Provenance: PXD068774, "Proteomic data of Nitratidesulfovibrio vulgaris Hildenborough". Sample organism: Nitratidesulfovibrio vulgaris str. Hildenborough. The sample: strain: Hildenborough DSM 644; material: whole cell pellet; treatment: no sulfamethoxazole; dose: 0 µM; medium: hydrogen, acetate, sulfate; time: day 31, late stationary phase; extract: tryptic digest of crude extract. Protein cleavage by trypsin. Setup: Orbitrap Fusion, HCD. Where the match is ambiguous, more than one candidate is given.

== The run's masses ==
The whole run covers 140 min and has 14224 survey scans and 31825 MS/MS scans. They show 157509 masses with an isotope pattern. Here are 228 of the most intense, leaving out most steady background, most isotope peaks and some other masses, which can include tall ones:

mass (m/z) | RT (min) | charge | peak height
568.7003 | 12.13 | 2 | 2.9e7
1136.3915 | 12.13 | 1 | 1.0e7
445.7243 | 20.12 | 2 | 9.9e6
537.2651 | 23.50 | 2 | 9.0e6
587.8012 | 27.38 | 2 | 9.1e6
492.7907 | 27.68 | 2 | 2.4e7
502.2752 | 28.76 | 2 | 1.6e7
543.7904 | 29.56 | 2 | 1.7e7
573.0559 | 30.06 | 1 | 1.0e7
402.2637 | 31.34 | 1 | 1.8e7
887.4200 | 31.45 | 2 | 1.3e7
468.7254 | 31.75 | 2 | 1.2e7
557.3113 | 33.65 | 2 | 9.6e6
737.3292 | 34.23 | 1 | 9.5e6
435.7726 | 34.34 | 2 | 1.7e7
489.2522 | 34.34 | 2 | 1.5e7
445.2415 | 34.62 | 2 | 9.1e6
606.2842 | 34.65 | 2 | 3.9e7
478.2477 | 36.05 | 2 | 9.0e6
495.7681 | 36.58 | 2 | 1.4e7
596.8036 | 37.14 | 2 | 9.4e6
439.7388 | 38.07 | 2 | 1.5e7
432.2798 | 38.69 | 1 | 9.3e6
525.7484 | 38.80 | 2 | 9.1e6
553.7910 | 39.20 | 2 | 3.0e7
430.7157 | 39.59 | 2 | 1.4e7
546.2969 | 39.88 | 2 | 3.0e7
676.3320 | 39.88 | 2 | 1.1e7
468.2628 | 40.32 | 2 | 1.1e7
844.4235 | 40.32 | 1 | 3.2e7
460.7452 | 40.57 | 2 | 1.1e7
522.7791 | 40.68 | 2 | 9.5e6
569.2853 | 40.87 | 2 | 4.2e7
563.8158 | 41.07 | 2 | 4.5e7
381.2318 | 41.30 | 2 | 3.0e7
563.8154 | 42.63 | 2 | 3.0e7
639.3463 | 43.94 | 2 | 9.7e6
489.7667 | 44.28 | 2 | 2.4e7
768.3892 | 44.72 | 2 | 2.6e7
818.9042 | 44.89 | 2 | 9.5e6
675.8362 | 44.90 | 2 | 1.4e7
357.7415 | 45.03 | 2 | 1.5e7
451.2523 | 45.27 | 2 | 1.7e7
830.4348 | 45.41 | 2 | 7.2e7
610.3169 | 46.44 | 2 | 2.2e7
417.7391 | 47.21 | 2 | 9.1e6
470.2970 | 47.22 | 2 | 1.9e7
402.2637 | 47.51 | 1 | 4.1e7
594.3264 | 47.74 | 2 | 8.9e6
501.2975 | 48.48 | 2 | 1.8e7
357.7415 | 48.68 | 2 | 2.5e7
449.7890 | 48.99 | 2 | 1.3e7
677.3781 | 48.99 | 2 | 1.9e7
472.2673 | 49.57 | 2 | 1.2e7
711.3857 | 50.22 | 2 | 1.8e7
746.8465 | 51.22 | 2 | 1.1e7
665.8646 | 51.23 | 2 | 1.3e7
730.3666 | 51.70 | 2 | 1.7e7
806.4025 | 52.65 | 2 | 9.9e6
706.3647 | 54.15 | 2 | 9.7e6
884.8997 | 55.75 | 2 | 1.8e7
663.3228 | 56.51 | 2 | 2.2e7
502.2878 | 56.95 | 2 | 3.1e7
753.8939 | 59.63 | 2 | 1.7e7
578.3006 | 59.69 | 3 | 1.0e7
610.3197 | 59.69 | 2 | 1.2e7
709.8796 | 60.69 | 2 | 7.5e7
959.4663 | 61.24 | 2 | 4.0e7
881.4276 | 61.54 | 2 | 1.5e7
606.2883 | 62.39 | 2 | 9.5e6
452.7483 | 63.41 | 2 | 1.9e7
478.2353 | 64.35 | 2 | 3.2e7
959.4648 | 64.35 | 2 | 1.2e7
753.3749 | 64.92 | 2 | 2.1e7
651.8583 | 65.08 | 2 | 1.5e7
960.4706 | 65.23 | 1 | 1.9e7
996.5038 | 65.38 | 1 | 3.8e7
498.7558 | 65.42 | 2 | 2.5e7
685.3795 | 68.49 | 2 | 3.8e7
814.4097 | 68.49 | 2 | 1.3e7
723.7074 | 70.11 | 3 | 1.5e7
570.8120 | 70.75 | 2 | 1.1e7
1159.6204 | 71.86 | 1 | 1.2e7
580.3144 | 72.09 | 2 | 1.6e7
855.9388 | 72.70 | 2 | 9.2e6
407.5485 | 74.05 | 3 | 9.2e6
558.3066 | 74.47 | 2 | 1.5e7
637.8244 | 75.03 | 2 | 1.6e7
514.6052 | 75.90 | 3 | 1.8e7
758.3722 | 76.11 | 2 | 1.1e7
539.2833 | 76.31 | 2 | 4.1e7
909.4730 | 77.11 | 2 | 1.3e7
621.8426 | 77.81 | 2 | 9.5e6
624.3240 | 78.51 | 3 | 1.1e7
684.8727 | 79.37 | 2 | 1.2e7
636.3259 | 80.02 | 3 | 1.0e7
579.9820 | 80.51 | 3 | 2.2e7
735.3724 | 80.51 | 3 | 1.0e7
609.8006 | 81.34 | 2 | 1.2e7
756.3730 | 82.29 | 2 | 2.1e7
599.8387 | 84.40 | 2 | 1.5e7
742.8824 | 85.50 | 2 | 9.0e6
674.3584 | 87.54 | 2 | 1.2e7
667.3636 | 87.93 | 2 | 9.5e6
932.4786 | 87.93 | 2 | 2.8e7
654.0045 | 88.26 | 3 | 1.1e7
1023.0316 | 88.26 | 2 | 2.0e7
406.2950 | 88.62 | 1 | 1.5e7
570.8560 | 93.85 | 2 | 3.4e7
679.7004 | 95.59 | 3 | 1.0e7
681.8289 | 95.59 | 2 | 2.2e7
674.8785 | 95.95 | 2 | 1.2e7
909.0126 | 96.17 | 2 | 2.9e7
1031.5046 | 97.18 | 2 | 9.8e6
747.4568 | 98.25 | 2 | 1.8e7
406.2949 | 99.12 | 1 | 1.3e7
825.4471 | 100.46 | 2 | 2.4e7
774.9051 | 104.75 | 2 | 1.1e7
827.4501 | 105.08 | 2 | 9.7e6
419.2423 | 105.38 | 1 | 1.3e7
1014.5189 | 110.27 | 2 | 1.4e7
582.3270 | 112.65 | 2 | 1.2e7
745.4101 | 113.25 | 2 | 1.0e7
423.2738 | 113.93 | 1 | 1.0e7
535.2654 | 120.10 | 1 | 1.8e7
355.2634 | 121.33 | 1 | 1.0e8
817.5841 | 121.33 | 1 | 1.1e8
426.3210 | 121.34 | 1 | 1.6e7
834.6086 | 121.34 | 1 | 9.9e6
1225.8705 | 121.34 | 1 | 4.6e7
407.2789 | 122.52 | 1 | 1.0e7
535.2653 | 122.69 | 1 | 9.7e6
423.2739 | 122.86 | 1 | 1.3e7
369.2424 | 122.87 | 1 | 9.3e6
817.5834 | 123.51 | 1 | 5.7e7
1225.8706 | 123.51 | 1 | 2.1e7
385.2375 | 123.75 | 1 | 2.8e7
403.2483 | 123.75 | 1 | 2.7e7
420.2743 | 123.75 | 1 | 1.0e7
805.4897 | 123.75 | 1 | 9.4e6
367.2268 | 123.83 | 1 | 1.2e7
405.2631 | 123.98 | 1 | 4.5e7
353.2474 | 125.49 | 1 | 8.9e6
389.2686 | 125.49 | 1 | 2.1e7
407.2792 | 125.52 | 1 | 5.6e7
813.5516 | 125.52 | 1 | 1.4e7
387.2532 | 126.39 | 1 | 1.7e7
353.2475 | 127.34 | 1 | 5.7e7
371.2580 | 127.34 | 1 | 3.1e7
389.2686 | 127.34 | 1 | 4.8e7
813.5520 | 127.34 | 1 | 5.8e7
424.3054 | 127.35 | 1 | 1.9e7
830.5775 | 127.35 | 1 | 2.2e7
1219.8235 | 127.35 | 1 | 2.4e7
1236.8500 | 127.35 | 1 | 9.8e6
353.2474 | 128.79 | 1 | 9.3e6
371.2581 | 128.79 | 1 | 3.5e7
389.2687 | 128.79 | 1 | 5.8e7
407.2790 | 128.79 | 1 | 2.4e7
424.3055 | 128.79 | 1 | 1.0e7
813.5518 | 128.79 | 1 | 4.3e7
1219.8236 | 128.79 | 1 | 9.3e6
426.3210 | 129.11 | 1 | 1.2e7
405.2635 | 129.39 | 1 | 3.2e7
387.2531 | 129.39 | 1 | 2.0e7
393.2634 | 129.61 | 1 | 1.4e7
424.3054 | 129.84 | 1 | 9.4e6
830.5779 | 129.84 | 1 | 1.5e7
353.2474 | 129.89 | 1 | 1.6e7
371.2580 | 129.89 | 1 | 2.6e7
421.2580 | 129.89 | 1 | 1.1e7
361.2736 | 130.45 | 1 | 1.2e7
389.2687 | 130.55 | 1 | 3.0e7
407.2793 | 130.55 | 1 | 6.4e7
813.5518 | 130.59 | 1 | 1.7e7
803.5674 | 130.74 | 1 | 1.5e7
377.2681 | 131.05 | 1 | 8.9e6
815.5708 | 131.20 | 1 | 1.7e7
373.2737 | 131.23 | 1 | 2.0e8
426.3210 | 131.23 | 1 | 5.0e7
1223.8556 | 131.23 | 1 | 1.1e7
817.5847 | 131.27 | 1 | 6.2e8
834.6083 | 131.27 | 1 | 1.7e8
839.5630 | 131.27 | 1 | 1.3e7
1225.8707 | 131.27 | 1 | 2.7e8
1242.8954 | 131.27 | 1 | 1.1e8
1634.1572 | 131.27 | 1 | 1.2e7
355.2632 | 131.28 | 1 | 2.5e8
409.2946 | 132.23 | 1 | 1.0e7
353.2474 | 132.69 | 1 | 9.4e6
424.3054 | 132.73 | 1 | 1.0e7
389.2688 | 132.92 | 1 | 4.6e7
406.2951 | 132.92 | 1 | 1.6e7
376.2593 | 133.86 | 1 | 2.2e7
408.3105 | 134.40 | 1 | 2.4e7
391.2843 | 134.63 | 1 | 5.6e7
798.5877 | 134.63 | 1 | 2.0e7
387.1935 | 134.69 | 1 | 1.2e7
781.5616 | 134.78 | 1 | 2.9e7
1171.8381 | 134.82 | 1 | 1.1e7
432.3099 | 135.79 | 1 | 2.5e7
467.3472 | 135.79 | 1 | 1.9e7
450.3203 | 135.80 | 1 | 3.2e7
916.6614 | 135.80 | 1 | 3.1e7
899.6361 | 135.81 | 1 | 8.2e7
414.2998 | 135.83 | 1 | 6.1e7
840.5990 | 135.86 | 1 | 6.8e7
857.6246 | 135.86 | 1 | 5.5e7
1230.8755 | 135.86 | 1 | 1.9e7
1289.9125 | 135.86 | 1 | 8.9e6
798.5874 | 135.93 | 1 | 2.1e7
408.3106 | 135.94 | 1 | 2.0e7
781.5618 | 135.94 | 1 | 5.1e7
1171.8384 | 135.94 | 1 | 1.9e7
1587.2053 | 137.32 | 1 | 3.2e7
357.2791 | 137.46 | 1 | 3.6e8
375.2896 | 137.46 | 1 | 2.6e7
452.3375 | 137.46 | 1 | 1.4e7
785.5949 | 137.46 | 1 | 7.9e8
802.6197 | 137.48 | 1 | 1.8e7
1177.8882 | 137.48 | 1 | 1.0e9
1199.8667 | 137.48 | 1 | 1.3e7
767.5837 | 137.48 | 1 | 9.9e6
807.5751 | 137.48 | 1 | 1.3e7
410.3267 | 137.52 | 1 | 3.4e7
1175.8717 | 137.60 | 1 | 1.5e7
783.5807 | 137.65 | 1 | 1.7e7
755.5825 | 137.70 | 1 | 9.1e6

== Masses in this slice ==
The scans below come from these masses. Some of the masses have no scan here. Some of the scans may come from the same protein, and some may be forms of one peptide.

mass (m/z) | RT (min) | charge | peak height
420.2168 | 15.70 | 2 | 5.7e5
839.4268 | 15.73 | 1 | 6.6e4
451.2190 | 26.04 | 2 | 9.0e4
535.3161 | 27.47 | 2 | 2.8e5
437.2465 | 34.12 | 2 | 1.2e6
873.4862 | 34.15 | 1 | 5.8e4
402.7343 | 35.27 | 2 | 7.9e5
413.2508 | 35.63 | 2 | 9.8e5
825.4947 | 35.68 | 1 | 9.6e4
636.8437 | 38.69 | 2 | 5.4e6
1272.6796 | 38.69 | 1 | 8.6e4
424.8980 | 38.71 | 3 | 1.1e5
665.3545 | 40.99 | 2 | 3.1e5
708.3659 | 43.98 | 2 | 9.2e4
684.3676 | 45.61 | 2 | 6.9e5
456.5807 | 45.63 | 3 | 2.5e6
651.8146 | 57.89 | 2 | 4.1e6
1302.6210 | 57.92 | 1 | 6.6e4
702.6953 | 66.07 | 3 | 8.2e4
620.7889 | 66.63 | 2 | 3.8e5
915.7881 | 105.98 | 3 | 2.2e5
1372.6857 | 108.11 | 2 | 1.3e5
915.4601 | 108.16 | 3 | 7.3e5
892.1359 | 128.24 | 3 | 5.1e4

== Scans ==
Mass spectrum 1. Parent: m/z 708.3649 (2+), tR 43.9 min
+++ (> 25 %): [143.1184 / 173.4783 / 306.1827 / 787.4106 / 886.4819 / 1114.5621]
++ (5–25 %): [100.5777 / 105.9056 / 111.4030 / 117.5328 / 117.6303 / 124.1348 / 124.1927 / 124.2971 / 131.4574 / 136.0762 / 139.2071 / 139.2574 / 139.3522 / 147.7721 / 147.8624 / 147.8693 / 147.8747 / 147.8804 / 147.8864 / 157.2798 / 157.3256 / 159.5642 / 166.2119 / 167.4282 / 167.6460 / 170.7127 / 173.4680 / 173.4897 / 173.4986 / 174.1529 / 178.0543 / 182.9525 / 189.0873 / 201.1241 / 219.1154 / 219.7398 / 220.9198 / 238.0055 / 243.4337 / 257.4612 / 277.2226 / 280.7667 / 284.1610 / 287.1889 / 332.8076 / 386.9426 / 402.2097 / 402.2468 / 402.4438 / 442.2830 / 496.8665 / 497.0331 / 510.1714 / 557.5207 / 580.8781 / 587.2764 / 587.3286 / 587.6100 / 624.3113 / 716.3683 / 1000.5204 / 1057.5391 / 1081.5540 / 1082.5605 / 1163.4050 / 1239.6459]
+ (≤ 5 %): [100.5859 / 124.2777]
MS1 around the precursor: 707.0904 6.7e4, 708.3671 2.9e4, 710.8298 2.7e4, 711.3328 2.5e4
What each peak is: 402.2468 -> y4, 587.3286 -> y6, 716.3683 -> y7, 787.4106 -> y8, 886.4819 -> y9, 1000.5204 -> y10, 1057.5391 -> y11, 1114.5621 -> y12, 189.0873 -> b2, 284.1610 -> b3-H2O
Assignment: STLGGNVAENAGGLR, 0.99
Source protein: Glycolate oxidase, subunit GlcD (glcD, Q726S9)

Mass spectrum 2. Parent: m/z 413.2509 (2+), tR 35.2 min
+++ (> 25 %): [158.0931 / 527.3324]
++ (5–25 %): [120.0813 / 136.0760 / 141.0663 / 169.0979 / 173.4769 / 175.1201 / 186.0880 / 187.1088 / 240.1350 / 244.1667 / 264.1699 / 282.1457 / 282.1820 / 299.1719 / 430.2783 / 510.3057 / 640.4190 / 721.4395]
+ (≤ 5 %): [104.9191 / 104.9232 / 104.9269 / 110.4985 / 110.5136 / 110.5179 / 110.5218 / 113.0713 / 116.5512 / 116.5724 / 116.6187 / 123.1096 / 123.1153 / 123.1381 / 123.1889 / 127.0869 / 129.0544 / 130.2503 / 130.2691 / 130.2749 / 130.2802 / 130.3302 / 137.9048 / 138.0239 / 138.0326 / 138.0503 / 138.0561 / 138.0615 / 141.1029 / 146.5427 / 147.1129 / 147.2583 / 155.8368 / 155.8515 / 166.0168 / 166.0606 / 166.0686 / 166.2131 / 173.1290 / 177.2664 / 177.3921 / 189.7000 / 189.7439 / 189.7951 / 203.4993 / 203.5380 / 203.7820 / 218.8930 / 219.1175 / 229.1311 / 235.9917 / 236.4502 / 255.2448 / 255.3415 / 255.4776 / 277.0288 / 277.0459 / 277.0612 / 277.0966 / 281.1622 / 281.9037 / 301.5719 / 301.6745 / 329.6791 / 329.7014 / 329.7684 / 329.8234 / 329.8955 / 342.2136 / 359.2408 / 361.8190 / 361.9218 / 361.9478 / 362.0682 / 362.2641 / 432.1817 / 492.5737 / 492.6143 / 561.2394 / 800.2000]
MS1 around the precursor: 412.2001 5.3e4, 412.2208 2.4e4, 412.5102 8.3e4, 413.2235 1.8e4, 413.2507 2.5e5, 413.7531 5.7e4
What each peak is: 175.1201 -> y1, 359.2408 -> y3, 430.2783 -> y4, 527.3324 -> y5, 264.1699 -> y5++, 640.4190 -> y6, 186.0880 -> b2, 299.1719 -> b3, 229.1311 -> y2-NH3, 342.2136 -> y3-NH3, 510.3057 -> y5-NH3, 281.1622 -> b3-H2O, 282.1457 -> b3-NH3, 158.0931 -> a2, 141.1029 -> internal PA-CO, 169.0979 -> internal PA, 282.1820 -> internal ALP
Assignment: NALPALAR, 0.99
Source protein: Glycolate oxidase, subunit GlcD (glcD, Q726S9)

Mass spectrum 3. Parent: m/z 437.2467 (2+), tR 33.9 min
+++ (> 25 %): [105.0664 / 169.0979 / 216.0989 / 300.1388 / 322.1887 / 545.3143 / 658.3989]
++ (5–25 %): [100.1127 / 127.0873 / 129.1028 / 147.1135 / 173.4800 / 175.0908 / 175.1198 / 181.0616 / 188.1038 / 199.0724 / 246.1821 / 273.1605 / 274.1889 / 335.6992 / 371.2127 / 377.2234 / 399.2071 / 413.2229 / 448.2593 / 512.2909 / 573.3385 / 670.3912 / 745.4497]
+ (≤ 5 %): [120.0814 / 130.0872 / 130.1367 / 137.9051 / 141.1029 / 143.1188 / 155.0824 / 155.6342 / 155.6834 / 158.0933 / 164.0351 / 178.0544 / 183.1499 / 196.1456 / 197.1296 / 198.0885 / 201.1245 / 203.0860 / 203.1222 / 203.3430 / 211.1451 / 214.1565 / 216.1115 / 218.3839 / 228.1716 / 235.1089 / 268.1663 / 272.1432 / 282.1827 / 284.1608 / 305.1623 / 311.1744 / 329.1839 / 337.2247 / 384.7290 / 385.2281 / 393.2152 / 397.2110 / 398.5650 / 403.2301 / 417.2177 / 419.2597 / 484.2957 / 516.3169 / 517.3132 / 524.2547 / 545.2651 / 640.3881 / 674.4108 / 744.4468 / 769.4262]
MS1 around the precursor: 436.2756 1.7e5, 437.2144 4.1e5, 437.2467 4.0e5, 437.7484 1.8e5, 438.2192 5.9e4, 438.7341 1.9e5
What each peak is: 147.1135 -> y1, 246.1821 -> y2, 377.2234 -> y3, 448.2593 -> y4, 545.3143 -> y5, 273.1605 -> y5++, 658.3989 -> y6, 216.0989 -> b2, 329.1839 -> b3, 129.1028 -> y1-H2O, 130.0872 -> y1-NH3, 228.1716 -> y2-H2O, 769.4262 -> y7-NH3, 198.0885 -> b2-H2O, 199.0724 -> b2-NH3, 311.1744 -> b3-H2O, 188.1038 -> a2, 141.1029 -> internal PA-CO, 169.0979 -> internal PA, 175.0908 -> internal AM-CO, 183.1499 -> internal IP-CO, 203.0860 -> internal AM, 211.1451 -> internal IP, 282.1827 -> internal IPA, 300.1388 -> internal PAM, 399.2071 -> internal PAMV, 413.2229 -> internal IPAM
Assignment: SQIPAMVK, 0.99
Source protein: Glycolate oxidase, subunit GlcD (glcD, Q726S9)

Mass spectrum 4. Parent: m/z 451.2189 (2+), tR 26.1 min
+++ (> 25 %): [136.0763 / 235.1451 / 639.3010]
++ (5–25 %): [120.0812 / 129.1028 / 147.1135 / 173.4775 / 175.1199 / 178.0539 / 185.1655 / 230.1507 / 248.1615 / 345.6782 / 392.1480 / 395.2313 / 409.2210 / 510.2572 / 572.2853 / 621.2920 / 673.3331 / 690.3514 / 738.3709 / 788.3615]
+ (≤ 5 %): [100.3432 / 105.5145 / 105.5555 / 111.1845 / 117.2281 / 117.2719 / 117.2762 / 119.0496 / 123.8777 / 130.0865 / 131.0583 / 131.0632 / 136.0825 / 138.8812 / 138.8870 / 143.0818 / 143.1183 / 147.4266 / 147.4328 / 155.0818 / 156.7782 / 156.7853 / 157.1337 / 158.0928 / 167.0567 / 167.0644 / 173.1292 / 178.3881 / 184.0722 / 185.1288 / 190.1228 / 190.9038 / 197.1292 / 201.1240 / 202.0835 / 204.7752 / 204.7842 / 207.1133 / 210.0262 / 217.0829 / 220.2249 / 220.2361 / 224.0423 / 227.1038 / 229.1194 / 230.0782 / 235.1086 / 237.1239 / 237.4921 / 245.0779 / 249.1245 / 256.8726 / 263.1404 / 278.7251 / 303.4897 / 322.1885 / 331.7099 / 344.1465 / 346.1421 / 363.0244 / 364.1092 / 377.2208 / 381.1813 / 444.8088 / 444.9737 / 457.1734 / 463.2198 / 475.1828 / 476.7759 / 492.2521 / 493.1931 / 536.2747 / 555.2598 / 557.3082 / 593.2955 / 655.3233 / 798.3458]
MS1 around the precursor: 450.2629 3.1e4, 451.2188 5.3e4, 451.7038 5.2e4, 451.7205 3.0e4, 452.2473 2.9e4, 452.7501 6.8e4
What each peak is: 147.1135 -> y1, 248.1615 -> y2, 395.2313 -> y3, 510.2572 -> y4, 639.3010 -> y5, 738.3709 -> y6, 263.1404 -> b2, 129.1028 -> y1-H2O, 130.0865 -> y1-NH3, 230.1507 -> y2-H2O, 377.2208 -> y3-H2O, 492.2521 -> y4-H2O, 621.2920 -> y5-H2O, 235.1451 -> a2, 201.1240 -> internal VE-CO, 217.0829 -> internal ED-CO, 229.1194 -> internal VE, 245.0779 -> internal ED, 249.1245 -> internal FT, 344.1465 -> internal VED, 392.1480 -> internal EDF, 493.1931 -> internal EDFT, 120.0812 -> Imm-F, 136.0763 -> Imm-Y
Assignment: YVEDFTK, 0.99
Source protein: Glycolate oxidase, subunit GlcD (glcD, Q726S9)

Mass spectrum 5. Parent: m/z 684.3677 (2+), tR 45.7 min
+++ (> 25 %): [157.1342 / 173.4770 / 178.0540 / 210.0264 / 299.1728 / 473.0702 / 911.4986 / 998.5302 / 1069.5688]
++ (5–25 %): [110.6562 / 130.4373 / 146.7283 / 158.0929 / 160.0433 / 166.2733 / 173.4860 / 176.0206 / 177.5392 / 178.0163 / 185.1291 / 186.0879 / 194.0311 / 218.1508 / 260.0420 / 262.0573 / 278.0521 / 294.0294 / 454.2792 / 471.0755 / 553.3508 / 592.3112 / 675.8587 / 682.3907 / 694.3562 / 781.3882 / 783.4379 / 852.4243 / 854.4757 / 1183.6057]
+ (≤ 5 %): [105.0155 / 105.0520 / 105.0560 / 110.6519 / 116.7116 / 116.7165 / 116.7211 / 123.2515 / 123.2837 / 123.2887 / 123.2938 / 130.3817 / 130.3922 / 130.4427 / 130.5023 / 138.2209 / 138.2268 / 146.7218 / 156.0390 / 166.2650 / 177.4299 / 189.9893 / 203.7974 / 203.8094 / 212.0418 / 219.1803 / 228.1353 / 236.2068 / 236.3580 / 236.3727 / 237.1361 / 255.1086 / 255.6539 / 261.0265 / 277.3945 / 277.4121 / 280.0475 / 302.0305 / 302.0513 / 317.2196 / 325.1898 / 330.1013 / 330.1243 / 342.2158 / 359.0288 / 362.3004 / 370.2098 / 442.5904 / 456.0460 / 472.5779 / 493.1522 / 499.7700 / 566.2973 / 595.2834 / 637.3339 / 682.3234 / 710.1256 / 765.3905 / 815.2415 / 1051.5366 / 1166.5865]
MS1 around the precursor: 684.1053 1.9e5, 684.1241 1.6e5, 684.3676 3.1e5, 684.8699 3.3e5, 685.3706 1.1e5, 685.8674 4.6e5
What each peak is: 218.1508 -> y2, 317.2196 -> y3, 454.2792 -> y4, 553.3508 -> y5, 682.3907 -> y6, 783.4379 -> y7, 854.4757 -> y8, 911.4986 -> y9, 998.5302 -> y10, 499.7700 -> y10++, 1069.5688 -> y11, 1183.6057 -> y12, 592.3112 -> y12++, 185.1291 -> b2, 299.1728 -> b3, 370.2098 -> b4, 1166.5865 -> y12-NH3, 157.1342 -> a2, 342.2158 -> a4, 675.8587 -> p-NH3++
Assignment: ALNASGATEVHVAK, 0.99
Source protein: Glycolate oxidase, subunit GlcD (glcD, Q726S9)

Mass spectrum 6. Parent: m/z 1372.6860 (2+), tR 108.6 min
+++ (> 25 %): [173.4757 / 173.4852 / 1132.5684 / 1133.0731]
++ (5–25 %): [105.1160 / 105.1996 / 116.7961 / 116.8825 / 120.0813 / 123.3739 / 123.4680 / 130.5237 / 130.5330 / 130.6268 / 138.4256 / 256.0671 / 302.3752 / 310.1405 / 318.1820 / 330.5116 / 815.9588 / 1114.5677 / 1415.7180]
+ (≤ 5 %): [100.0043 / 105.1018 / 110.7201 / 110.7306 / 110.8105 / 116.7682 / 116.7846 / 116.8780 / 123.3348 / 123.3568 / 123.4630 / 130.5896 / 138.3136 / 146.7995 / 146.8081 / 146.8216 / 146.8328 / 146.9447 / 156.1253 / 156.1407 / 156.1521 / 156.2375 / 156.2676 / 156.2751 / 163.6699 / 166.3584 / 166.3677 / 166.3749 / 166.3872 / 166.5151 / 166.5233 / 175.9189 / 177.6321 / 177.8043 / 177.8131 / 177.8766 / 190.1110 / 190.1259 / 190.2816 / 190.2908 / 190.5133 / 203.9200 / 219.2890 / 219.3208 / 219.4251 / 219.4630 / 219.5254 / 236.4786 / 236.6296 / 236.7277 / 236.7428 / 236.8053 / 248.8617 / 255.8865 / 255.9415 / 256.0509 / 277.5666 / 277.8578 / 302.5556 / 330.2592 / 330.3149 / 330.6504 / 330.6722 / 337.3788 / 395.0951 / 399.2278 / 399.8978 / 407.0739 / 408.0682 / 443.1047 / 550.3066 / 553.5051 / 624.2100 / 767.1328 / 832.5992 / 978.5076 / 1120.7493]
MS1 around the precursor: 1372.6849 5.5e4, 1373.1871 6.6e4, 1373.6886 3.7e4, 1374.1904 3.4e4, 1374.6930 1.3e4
What each peak is: 1114.5677 -> y12, 1415.7180 -> y15, 1132.5684 -> y24++, 318.1820 -> b3, 120.0813 -> Imm-F, 1133.0731 -> y24++ iso1
Assignment: GLFYPPDPGSQAVSTLGGNVAENAGGLR, 0.60
Source protein: Glycolate oxidase, subunit GlcD (glcD, Q726S9), if the peptide is right

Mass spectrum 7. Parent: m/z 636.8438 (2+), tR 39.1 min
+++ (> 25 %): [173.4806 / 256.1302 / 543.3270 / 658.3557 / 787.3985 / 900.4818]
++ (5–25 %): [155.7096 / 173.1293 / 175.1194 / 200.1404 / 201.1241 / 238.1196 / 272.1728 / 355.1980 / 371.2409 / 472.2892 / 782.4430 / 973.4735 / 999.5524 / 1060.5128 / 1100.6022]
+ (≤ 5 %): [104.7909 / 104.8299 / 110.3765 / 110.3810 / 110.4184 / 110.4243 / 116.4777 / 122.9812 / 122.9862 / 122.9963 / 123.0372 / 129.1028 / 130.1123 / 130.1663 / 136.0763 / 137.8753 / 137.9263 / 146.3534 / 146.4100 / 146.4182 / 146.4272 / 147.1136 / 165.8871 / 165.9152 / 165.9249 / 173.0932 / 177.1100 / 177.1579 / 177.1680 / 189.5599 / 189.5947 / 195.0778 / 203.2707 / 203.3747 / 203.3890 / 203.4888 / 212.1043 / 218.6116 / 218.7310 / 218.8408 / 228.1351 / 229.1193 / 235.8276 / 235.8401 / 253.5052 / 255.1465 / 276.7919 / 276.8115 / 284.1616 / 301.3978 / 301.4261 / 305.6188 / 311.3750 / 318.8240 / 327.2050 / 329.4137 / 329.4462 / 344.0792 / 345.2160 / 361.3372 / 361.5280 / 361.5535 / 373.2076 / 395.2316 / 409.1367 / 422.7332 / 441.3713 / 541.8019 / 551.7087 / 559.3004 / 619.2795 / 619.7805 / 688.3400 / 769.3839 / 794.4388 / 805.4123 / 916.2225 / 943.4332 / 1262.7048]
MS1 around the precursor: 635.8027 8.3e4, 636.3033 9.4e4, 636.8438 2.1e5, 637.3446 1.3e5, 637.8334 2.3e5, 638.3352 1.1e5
What each peak is: 175.1194 -> y1, 272.1728 -> y2, 371.2409 -> y3, 472.2892 -> y4, 543.3270 -> y5, 658.3557 -> y6, 787.3985 -> y7, 900.4818 -> y8, 999.5524 -> y9, 1100.6022 -> y10, 173.0932 -> b2, 373.2076 -> b4, 255.1465 -> y2-NH3, 769.3839 -> y7-H2O, 541.8019 -> y10-H2O++, 256.1302 -> b3-H2O, 355.1980 -> b4-H2O, 345.2160 -> a4, 173.1293 -> internal TV-CO, 201.1241 -> internal TV
Assignment: ATTVLEDATVPR, 0.99
Source protein: Glycolate oxidase, subunit GlcD (glcD, Q726S9)

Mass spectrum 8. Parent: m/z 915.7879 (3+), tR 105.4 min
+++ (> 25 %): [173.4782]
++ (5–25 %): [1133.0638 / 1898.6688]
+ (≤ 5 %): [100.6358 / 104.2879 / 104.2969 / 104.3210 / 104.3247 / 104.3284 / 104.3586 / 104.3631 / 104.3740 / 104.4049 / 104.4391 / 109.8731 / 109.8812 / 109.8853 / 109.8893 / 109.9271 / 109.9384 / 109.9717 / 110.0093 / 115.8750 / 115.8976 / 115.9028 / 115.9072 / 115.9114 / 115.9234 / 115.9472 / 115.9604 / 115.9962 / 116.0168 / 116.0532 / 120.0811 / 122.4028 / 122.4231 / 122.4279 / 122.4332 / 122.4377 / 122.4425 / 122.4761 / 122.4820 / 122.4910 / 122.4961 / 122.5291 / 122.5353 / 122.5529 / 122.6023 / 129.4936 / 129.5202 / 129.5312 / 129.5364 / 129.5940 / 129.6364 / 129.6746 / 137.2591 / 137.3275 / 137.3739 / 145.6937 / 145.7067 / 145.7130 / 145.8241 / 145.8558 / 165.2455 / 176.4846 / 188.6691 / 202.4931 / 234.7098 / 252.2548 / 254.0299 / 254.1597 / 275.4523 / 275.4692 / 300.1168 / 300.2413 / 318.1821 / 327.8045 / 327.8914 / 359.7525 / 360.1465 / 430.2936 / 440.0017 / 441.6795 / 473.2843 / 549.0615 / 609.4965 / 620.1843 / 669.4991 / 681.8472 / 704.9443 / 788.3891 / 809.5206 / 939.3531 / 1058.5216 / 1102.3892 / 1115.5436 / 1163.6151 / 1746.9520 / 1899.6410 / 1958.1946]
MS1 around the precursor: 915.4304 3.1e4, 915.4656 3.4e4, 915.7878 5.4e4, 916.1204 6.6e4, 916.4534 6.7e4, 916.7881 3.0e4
What each peak is: 473.2843 -> y5, 788.3891 -> y8, 1058.5216 -> y11, 1115.5436 -> y12, 1133.0638 -> y24++, 318.1821 -> b3, 120.0811 -> Imm-F
Assignment: GLFYPPDPGSQAVSTLGGNVAEN(+0.98)AGGLR, 0.55
Source protein: Glycolate oxidase, subunit GlcD (glcD, Q726S9), if the peptide is right

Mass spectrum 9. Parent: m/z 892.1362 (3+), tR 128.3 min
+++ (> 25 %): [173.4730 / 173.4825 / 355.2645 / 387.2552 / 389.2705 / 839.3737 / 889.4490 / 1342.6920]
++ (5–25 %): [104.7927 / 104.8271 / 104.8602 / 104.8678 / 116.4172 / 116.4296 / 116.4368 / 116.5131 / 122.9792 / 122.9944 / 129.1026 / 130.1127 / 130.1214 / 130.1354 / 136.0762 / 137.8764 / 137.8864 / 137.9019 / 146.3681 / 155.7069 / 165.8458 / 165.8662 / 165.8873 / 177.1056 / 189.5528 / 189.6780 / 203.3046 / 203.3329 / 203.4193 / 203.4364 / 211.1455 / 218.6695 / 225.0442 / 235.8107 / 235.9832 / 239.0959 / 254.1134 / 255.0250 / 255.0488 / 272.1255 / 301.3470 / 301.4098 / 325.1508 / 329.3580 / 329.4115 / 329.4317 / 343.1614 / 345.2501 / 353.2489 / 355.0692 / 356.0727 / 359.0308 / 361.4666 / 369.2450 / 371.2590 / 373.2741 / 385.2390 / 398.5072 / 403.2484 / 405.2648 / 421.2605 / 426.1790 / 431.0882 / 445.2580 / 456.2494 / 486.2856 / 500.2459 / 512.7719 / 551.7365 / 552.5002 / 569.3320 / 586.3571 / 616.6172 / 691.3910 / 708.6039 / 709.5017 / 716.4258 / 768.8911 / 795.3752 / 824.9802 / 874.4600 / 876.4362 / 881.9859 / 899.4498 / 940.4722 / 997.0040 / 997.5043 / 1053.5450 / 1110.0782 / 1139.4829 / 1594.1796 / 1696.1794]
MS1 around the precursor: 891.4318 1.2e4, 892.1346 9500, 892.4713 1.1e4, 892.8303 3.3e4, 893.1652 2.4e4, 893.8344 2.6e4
What each peak is: 345.2501 -> y3, 1342.6920 -> y13, 768.8911 -> y15++, 997.0040 -> y19++, 1053.5450 -> y20++, 1110.0782 -> y21++, 272.1255 -> b3, 343.1614 -> b4, 456.2494 -> b5, 569.3320 -> b6, 129.1026 -> y1-H2O, 254.1134 -> b3-H2O, 325.1508 -> b4-H2O, 997.5043 -> y19++ iso1
Assignment: EAAAILLIEVDGHPAQVEDDAATVVK, 0.90
Source protein: Glycolate oxidase, subunit GlcD (glcD, Q726S9)

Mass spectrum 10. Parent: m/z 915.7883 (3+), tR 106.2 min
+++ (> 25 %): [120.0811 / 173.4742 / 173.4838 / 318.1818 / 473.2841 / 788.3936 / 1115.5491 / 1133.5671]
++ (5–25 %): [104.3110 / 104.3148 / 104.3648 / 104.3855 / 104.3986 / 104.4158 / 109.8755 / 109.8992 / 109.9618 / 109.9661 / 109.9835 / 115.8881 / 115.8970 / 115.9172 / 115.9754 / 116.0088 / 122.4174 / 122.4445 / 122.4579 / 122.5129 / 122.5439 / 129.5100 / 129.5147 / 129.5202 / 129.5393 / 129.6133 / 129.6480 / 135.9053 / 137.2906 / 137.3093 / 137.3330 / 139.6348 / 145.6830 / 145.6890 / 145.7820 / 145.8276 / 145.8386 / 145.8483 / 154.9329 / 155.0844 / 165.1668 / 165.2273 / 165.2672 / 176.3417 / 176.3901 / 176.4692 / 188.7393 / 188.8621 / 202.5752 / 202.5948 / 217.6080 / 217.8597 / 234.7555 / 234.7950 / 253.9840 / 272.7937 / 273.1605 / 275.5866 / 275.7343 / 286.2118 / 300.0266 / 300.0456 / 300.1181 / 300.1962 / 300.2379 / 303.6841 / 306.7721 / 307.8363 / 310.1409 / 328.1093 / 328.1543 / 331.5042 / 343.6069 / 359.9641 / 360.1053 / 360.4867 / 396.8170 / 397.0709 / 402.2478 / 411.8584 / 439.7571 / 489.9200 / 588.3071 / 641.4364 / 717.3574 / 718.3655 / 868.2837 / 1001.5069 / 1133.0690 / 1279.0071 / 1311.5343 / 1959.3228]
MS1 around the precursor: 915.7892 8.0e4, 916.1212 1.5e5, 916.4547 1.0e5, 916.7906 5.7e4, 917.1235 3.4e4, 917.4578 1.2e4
What each peak is: 402.2478 -> y4, 473.2841 -> y5, 588.3071 -> y6, 717.3574 -> y7, 788.3936 -> y8, 1001.5069 -> y10, 1115.5491 -> y12, 1133.0690 -> y24++, 318.1818 -> b3, 310.1409 -> internal PPD, 120.0811 -> Imm-F, 1133.5671 -> y24++ iso1
Assignment: GLFYPPDPGSQAVSTLGGNVAEN(+0.98)AGGLR, 0.90
Source protein: Glycolate oxidase, subunit GlcD (glcD, Q726S9)

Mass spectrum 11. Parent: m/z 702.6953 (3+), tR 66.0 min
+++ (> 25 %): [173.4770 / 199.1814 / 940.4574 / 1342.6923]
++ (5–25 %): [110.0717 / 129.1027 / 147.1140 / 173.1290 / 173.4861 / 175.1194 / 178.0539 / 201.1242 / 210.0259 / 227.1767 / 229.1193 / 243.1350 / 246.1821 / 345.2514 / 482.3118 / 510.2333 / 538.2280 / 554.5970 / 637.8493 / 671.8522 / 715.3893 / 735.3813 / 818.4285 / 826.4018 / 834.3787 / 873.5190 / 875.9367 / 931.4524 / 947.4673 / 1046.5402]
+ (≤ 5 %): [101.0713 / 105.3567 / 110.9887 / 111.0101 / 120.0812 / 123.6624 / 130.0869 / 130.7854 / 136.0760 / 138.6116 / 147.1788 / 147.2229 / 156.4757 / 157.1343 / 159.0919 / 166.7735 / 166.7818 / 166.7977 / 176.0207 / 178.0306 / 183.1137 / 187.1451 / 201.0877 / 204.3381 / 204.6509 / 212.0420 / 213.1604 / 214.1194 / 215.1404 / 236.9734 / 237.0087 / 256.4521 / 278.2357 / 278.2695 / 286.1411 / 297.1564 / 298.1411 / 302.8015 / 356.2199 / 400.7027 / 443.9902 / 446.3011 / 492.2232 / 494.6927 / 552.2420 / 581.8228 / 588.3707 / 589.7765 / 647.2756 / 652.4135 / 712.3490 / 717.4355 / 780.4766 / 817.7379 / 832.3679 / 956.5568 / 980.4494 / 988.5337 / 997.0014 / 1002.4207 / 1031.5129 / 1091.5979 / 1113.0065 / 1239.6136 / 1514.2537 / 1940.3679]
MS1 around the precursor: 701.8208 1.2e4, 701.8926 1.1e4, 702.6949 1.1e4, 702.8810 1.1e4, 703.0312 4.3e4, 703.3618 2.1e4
Compared with scan 9, the neutral mass is about 568.32 Da lighter. Shared peaks include scan 9's y3, y13 and y19++.
What each peak is: 147.1140 -> y1, 246.1821 -> y2, 345.2514 -> y3, 173.1290 -> y3++, 446.3011 -> y4, 588.3707 -> y6, 818.4285 -> y8, 947.4673 -> y9, 1046.5402 -> y10, 1342.6923 -> y13, 671.8522 -> y13++, 826.4018 -> y16++, 875.9367 -> y17++, 940.4574 -> y18++, 997.0014 -> y19++, 227.1767 -> b2, 356.2199 -> b3, 129.1027 -> y1-H2O, 130.0869 -> y1-NH3, 215.1404 -> y4-NH3++, 931.4524 -> y18-H2O++, 199.1814 -> a2, 183.1137 -> internal TV-H2O, 201.1242 -> internal TV, 229.1193 -> internal EV, 243.1350 -> internal IE, 297.1564 -> internal PAQ, 101.0713 -> Imm-Q, 110.0717 -> Imm-H
Assignment: LIEVDGHPAQVEDDAATVVK, 0.99
Source protein: Glycolate oxidase, subunit GlcD (glcD, Q726S9)

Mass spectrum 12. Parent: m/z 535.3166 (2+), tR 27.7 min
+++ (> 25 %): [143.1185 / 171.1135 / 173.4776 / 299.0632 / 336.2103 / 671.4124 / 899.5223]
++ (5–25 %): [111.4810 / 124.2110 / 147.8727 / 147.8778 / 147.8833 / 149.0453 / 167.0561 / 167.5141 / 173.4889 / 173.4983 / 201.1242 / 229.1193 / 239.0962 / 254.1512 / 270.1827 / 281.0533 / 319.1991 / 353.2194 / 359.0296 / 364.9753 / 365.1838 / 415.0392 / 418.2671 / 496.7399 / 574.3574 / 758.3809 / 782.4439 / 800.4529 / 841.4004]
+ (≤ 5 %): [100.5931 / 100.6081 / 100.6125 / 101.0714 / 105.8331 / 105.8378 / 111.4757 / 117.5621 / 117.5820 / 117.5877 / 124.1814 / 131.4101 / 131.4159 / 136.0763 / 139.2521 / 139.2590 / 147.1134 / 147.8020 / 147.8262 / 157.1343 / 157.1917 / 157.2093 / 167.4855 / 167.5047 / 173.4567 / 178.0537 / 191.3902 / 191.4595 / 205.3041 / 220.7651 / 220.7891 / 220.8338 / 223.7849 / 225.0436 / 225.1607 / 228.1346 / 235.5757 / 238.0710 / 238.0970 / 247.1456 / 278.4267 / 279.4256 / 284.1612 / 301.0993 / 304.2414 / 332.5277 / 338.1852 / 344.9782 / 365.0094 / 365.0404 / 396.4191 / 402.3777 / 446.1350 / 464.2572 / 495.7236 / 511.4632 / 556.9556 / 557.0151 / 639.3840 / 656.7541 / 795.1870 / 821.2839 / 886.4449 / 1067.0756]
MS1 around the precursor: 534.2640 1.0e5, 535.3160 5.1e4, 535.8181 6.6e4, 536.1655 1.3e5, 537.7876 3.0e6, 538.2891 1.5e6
What each peak is: 147.1134 -> y1, 319.1991 -> y3, 418.2671 -> y4, 574.3574 -> y6, 671.4124 -> y7, 336.2103 -> y7++, 800.4529 -> y8, 899.5223 -> y9, 171.1135 -> b2, 270.1827 -> b3, 201.1242 -> y2-NH3, 782.4439 -> y8-H2O, 143.1185 -> a2, 254.1512 -> internal PGV, 353.2194 -> internal PGVV
Assignment: AVVEPGVVTAK, 0.99
Source protein: Glycolate oxidase, subunit GlcD (glcD, Q726S9)

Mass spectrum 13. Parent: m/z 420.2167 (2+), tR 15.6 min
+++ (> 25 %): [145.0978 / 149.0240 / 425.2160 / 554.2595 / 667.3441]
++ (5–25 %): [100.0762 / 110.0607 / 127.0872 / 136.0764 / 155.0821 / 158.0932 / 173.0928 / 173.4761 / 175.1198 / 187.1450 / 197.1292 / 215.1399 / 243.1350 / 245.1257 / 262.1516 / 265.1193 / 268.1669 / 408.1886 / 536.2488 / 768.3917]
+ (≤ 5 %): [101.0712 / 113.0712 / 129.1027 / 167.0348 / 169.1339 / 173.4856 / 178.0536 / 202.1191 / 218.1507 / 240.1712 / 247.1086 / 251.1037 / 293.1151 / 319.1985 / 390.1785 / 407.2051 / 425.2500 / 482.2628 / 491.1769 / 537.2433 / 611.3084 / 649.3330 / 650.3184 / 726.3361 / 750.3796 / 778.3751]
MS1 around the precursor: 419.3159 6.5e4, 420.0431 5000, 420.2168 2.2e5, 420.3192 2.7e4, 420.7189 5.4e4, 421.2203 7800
What each peak is: 175.1198 -> y1, 262.1516 -> y2, 425.2160 -> y3, 554.2595 -> y4, 667.3441 -> y5, 768.3917 -> y6, 173.0928 -> b2, 158.0932 -> y1-NH3, 245.1257 -> y2-NH3, 407.2051 -> y3-H2O, 408.1886 -> y3-NH3, 536.2488 -> y4-H2O, 649.3330 -> y5-H2O, 650.3184 -> y5-NH3, 750.3796 -> y6-H2O, 155.0821 -> b2-H2O, 268.1669 -> b3-H2O, 145.0978 -> a2, 187.1450 -> internal TI-CO, 197.1292 -> internal TI-H2O, 215.1399 -> internal TI, 243.1350 -> internal IE, 251.1037 -> internal YS, 265.1193 -> internal EY-CO, 293.1151 -> internal EY, 136.0764 -> Imm-Y
Assignment: ATIEYSR, 0.99
Source protein: Glycolate oxidase, subunit GlcD (glcD, Q726S9)

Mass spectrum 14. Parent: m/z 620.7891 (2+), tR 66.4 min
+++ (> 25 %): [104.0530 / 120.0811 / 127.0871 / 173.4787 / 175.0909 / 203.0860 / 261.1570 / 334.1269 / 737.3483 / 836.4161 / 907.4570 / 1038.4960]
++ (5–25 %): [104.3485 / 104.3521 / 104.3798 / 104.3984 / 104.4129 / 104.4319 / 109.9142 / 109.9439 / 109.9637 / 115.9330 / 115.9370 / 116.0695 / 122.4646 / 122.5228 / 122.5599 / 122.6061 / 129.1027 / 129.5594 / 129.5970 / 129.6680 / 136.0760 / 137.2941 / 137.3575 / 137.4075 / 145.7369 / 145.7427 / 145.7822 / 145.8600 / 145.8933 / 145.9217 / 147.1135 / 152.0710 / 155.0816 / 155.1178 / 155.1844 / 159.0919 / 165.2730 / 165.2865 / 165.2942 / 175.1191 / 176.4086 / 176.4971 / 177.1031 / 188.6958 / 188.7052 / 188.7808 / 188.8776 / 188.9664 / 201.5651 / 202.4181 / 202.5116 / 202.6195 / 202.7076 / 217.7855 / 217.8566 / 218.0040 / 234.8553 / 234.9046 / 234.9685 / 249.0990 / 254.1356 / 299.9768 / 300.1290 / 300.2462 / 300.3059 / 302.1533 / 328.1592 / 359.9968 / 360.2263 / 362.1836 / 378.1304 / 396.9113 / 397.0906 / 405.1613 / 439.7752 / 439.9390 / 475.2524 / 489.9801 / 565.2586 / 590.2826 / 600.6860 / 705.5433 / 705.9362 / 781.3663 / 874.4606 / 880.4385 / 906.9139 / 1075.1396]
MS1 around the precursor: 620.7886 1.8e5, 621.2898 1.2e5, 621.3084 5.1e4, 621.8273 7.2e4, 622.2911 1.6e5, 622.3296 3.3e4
What each peak is: 147.1135 -> y1, 261.1570 -> y2, 360.2263 -> y3, 475.2524 -> y4, 590.2826 -> y5, 737.3483 -> y6, 836.4161 -> y7, 907.4570 -> y8, 1038.4960 -> y9, 203.0860 -> b2, 334.1269 -> b3, 405.1613 -> b4, 129.1027 -> y1-H2O, 175.0909 -> a2, 302.1533 -> internal MAV, 378.1304 -> internal FDD, 104.0530 -> Imm-M, 120.0811 -> Imm-F
Assignment: AMMAVFDDVNK, 0.99
Source protein: Glycolate oxidase, subunit GlcD (glcD, Q726S9)

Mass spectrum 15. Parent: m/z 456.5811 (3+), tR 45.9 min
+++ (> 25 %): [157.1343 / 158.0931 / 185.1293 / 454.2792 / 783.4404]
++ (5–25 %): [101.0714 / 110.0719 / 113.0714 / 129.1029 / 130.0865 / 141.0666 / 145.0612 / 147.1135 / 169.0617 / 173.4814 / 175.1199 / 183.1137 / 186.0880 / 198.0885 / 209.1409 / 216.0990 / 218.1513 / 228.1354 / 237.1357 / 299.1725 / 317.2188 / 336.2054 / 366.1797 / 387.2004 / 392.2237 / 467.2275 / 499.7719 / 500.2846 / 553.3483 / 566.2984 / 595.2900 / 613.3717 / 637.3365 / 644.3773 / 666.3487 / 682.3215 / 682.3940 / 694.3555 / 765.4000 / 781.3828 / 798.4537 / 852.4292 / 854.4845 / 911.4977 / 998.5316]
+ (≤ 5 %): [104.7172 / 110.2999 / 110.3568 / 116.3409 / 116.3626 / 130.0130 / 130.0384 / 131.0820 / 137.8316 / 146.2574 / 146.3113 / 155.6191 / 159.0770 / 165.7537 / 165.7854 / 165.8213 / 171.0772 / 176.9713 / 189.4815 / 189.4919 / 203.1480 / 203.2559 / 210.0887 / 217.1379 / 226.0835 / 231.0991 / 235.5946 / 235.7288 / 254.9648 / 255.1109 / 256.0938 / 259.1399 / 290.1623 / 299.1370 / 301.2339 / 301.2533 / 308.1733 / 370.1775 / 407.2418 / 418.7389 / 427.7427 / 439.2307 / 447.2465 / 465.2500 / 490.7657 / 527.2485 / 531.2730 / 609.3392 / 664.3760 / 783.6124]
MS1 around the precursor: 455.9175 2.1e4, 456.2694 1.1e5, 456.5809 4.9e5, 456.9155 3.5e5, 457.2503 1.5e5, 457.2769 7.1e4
Same neutral mass as scan 5, in a different charge state and at about the same time. Shared peaks include that scan's y4, y5, y6, y7, y8, y9, y10 and y10++.
What each peak is: 147.1135 -> y1, 218.1513 -> y2, 317.2188 -> y3, 454.2792 -> y4, 553.3483 -> y5, 682.3940 -> y6, 783.4404 -> y7, 392.2237 -> y7++, 854.4845 -> y8, 427.7427 -> y8++, 911.4977 -> y9, 998.5316 -> y10, 499.7719 -> y10++, 185.1293 -> b2, 299.1725 -> b3, 129.1029 -> y1-H2O, 130.0865 -> y1-NH3, 664.3760 -> y6-H2O, 418.7389 -> y8-H2O++, 447.2465 -> y9-H2O++, 490.7657 -> y10-H2O++, 439.2307 -> b5-H2O, 157.1343 -> a2, 131.0820 -> internal AS-CO, 141.0666 -> internal AS-H2O, 145.0612 -> internal SG, 158.0931 -> internal NA-CO, 159.0770 -> internal AS, 186.0880 -> internal NA, 198.0885 -> internal ASG-H2O, 209.1409 -> internal VH-CO, 216.0990 -> internal ASG, 228.1354 -> internal LN, 231.0991 -> internal TE, 237.1357 -> internal VH, 308.1733 -> internal HVA, 336.2054 -> internal VHV, 366.1797 -> internal EVH, 407.2418 -> internal VHVA, 465.2500 -> internal EVHV, 467.2275 -> internal TEVH, 110.0719 -> Imm-H
Assignment: ALNASGATEVHVAK, 0.99
Source protein: Glycolate oxidase, subunit GlcD (glcD, Q726S9)

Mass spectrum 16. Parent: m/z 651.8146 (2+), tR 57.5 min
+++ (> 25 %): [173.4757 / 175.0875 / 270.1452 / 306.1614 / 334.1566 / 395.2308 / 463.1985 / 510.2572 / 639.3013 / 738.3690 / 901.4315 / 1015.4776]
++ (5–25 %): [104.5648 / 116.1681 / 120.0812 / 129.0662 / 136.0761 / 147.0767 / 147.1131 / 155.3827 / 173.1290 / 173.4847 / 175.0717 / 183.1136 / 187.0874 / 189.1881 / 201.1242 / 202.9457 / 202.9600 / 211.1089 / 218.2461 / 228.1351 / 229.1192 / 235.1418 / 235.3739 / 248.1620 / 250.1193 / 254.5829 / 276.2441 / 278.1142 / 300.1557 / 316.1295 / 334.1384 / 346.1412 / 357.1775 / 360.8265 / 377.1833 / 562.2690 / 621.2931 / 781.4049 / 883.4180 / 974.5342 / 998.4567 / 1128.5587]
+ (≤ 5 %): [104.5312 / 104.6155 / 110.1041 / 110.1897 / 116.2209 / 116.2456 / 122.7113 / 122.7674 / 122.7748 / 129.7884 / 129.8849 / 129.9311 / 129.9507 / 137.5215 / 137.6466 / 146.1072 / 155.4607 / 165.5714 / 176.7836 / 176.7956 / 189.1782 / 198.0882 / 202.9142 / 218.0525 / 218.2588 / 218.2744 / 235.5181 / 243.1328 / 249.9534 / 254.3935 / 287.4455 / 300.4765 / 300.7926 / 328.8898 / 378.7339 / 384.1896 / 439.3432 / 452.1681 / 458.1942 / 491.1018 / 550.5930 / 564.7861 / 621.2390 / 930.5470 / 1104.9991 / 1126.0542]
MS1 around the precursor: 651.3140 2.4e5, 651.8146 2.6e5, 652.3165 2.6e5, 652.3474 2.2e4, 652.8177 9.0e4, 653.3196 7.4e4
Compared with scan 4, this peptide measures about 401.19 Da heavier. The peaks in common include scan 4's y1, y2, y3, y4, y5 and y6.
What each peak is: 147.1131 -> y1, 248.1620 -> y2, 395.2308 -> y3, 510.2572 -> y4, 639.3013 -> y5, 738.3690 -> y6, 901.4315 -> y7, 1015.4776 -> y8, 1128.5587 -> y9, 564.7861 -> y9++, 175.0717 -> b2, 621.2931 -> y5-H2O, 883.4180 -> y7-H2O, 998.4567 -> y8-NH3, 270.1452 -> b3-H2O, 384.1896 -> b4-H2O, 147.0767 -> a2, 173.1290 -> internal SI-CO, 183.1136 -> internal SI-H2O, 201.1242 -> internal SI, 211.1089 -> internal VE-H2O, 228.1351 -> internal IN, 229.1192 -> internal VE, 250.1193 -> internal NY-CO, 278.1142 -> internal NY, 377.1833 -> internal NYV, 120.0812 -> Imm-F, 136.0761 -> Imm-Y
Assignment: SSINYVEDFTK, 0.99
Source protein: Glycolate oxidase, subunit GlcD (glcD, Q726S9)

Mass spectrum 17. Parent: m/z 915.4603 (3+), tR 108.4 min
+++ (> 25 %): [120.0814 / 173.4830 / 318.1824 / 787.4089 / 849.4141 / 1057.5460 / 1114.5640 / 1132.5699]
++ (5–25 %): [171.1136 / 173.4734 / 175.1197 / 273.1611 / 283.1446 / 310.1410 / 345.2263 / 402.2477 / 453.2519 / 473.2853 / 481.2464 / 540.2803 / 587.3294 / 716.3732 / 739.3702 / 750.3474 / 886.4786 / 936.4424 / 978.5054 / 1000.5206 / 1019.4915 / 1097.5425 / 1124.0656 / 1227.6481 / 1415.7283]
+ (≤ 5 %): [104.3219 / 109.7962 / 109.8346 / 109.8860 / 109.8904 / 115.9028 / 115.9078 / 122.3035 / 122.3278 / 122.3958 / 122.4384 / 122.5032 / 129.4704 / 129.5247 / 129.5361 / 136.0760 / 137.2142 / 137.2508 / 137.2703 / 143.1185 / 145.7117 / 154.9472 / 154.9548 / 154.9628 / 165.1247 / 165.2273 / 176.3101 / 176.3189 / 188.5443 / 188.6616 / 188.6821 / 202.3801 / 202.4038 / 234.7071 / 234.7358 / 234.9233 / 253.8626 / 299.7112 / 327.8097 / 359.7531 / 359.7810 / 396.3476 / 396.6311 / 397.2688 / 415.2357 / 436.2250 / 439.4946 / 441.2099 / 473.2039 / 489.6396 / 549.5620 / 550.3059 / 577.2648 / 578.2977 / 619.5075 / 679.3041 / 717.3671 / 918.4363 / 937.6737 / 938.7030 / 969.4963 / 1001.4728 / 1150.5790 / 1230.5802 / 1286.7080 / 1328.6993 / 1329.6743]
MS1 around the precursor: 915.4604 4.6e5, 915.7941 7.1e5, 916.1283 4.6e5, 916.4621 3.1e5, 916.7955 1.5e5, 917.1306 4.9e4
Against scan 10, this peptide measures about 0.98 Da lighter. Shared peaks include scan 10's b3, y4 and y5. Moved by the same mass: that scan's y6 to 587.3294, y7 to 716.3732, y8 to 787.4089, y10 to 1000.5206, y12 to 1114.5640.
What each peak is: 175.1197 -> y1, 345.2263 -> y3, 402.2477 -> y4, 473.2853 -> y5, 587.3294 -> y6, 716.3732 -> y7, 787.4089 -> y8, 886.4786 -> y9, 1000.5206 -> y10, 1057.5460 -> y11, 1114.5640 -> y12, 1227.6481 -> y13, 1328.6993 -> y14, 1415.7283 -> y15, 1132.5699 -> y24++, 171.1136 -> b2, 318.1824 -> b3, 481.2464 -> b4, 578.2977 -> b5, 1230.5802 -> b12, 1097.5425 -> y12-NH3, 969.4963 -> y21-NH3++, 1124.0656 -> y24-NH3++, 143.1185 -> a2, 453.2519 -> a4, 550.3059 -> a5, 310.1410 -> internal PPD, 441.2099 -> internal PGSQA, 473.2039 -> internal YPPD, 540.2803 -> internal PGSQAV, 120.0814 -> Imm-F, 136.0760 -> Imm-Y
Assignment: GLFYPPDPGSQAVSTLGGNVAENAGGLR, 0.99
Source protein: Glycolate oxidase, subunit GlcD (glcD, Q726S9)

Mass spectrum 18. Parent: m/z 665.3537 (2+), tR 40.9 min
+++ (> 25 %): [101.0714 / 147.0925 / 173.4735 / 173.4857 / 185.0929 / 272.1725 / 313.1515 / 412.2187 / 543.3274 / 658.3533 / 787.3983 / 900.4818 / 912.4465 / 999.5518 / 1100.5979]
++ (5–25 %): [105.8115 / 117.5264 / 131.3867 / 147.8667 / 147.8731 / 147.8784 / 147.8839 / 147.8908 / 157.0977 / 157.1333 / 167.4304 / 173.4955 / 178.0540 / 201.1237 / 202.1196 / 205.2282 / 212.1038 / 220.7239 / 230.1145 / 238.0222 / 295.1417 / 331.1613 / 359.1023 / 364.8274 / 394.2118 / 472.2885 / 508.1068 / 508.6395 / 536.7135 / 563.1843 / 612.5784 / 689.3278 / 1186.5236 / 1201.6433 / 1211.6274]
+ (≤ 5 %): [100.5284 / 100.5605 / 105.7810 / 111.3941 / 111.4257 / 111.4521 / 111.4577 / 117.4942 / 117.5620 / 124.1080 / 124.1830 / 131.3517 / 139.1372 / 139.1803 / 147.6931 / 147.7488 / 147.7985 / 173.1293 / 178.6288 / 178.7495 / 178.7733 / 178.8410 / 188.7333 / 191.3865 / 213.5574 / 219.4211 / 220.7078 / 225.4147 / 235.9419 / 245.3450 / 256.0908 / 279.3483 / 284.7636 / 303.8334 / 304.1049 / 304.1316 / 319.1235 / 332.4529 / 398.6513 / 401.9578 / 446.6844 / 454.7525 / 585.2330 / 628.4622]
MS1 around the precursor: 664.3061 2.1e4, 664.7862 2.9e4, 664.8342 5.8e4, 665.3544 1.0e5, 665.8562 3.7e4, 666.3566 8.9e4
Compared with scan 7, the neutral mass is about 57.02 Da heavier. Recurring here: scan 7's y2, y4, y5, y6, y8, y9 and y10. Shifted by that mass: that scan's b2 to 230.1145.
What each peak is: 272.1725 -> y2, 472.2885 -> y4, 543.3274 -> y5, 658.3533 -> y6, 900.4818 -> y8, 999.5518 -> y9, 1100.5979 -> y10, 1201.6433 -> y11, 230.1145 -> b2, 331.1613 -> b3, 212.1038 -> b2-H2O, 313.1515 -> b3-H2O, 412.2187 -> b4-H2O, 101.0714 -> a1, 202.1196 -> a2, 173.1293 -> internal TV-CO, 201.1237 -> internal TV
Assignment: (+57.02)-ATTVLEDATVPR, 0.85
Source protein: Glycolate oxidase, subunit GlcD (glcD, Q726S9)

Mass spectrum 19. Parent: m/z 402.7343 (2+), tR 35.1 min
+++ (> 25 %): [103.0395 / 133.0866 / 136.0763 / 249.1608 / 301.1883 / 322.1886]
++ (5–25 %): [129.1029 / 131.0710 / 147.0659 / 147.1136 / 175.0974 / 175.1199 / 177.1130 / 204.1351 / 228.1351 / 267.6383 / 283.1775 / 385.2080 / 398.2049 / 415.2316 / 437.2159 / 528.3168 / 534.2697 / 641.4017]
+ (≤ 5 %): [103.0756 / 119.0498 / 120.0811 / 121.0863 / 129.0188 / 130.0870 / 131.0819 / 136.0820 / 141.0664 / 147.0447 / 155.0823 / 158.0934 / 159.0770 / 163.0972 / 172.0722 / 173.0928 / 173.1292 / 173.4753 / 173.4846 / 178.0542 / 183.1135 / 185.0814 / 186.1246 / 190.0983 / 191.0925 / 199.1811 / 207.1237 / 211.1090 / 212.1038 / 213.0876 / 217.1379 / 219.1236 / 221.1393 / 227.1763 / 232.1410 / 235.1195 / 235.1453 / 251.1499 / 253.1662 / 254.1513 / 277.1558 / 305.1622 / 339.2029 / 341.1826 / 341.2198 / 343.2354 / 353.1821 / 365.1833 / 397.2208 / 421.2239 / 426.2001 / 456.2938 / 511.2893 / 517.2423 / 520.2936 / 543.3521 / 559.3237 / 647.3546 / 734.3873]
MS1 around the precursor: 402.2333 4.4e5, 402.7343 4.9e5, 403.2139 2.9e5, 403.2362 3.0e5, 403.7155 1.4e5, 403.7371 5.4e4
What each peak is: 147.1136 -> y1, 204.1351 -> y2, 301.1883 -> y3, 415.2316 -> y4, 528.3168 -> y5, 641.4017 -> y6, 277.1558 -> b2, 129.1029 -> y1-H2O, 130.0870 -> y1-NH3, 186.1246 -> y2-H2O, 283.1775 -> y3-H2O, 397.2208 -> y4-H2O, 398.2049 -> y4-NH3, 511.2893 -> y5-NH3, 249.1608 -> a2, 155.0823 -> internal PG, 199.1811 -> internal IL-CO, 212.1038 -> internal NP, 227.1763 -> internal IL, 228.1351 -> internal LN, 341.2198 -> internal ILN, 136.0763 -> Imm-Y
Assignment: YILNPGK, 0.99
Source protein: Glycolate oxidase, subunit GlcD (glcD, Q726S9)

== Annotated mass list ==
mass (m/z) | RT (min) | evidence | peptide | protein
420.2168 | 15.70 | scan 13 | ATIEYSR | glcD
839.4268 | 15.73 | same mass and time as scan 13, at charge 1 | ATIEYSR | glcD
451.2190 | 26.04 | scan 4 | YVEDFTK | glcD
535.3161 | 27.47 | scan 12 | AVVEPGVVTAK | glcD
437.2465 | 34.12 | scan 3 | SQIPAMVK | glcD
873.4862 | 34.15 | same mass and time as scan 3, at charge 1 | SQIPAMVK | glcD
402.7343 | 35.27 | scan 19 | YILNPGK | glcD
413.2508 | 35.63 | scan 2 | NALPALAR | glcD
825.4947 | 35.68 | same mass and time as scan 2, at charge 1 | NALPALAR | glcD
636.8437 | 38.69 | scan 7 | ATTVLEDATVPR | glcD
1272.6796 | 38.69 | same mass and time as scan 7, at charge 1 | ATTVLEDATVPR | glcD
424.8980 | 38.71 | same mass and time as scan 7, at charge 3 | ATTVLEDATVPR | glcD
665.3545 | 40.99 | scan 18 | (+57.02)-ATTVLEDATVPR | glcD
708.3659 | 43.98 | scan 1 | STLGGNVAENAGGLR | glcD
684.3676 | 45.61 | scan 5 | ALNASGATEVHVAK | glcD
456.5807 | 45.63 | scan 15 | ALNASGATEVHVAK | glcD
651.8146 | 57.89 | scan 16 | SSINYVEDFTK | glcD
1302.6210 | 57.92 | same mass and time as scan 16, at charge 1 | SSINYVEDFTK | glcD
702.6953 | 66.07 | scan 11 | LIEVDGHPAQVEDDAATVVK | glcD
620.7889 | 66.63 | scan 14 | AMMAVFDDVNK | glcD
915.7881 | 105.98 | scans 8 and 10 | GLFYPPDPGSQAVSTLGGNVAEN(+0.98)AGGLR | glcD
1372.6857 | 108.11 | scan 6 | GLFYPPDPGSQAVSTLGGNVAENAGGLR (uncertain) | glcD, if the peptide is right
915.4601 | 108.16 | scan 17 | GLFYPPDPGSQAVSTLGGNVAENAGGLR | glcD
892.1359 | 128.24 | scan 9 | EAAAILLIEVDGHPAQVEDDAATVVK | glcD

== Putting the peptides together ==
- Scans 1, 2, 3, 4, 5, 7, 9, 10, 11, 12, 13, 14, 15, 16, 17, 18 and 19: 14 peptides of Glycolate oxidase, subunit GlcD (glcD, Q726S9). These scans cover residues 108-118, 127-154, 223-233, 257-267, 273-312, 326-333, 336-355, 435-441 and 451-457 of its 461 residues. Scans 6 and 8 may belong here too.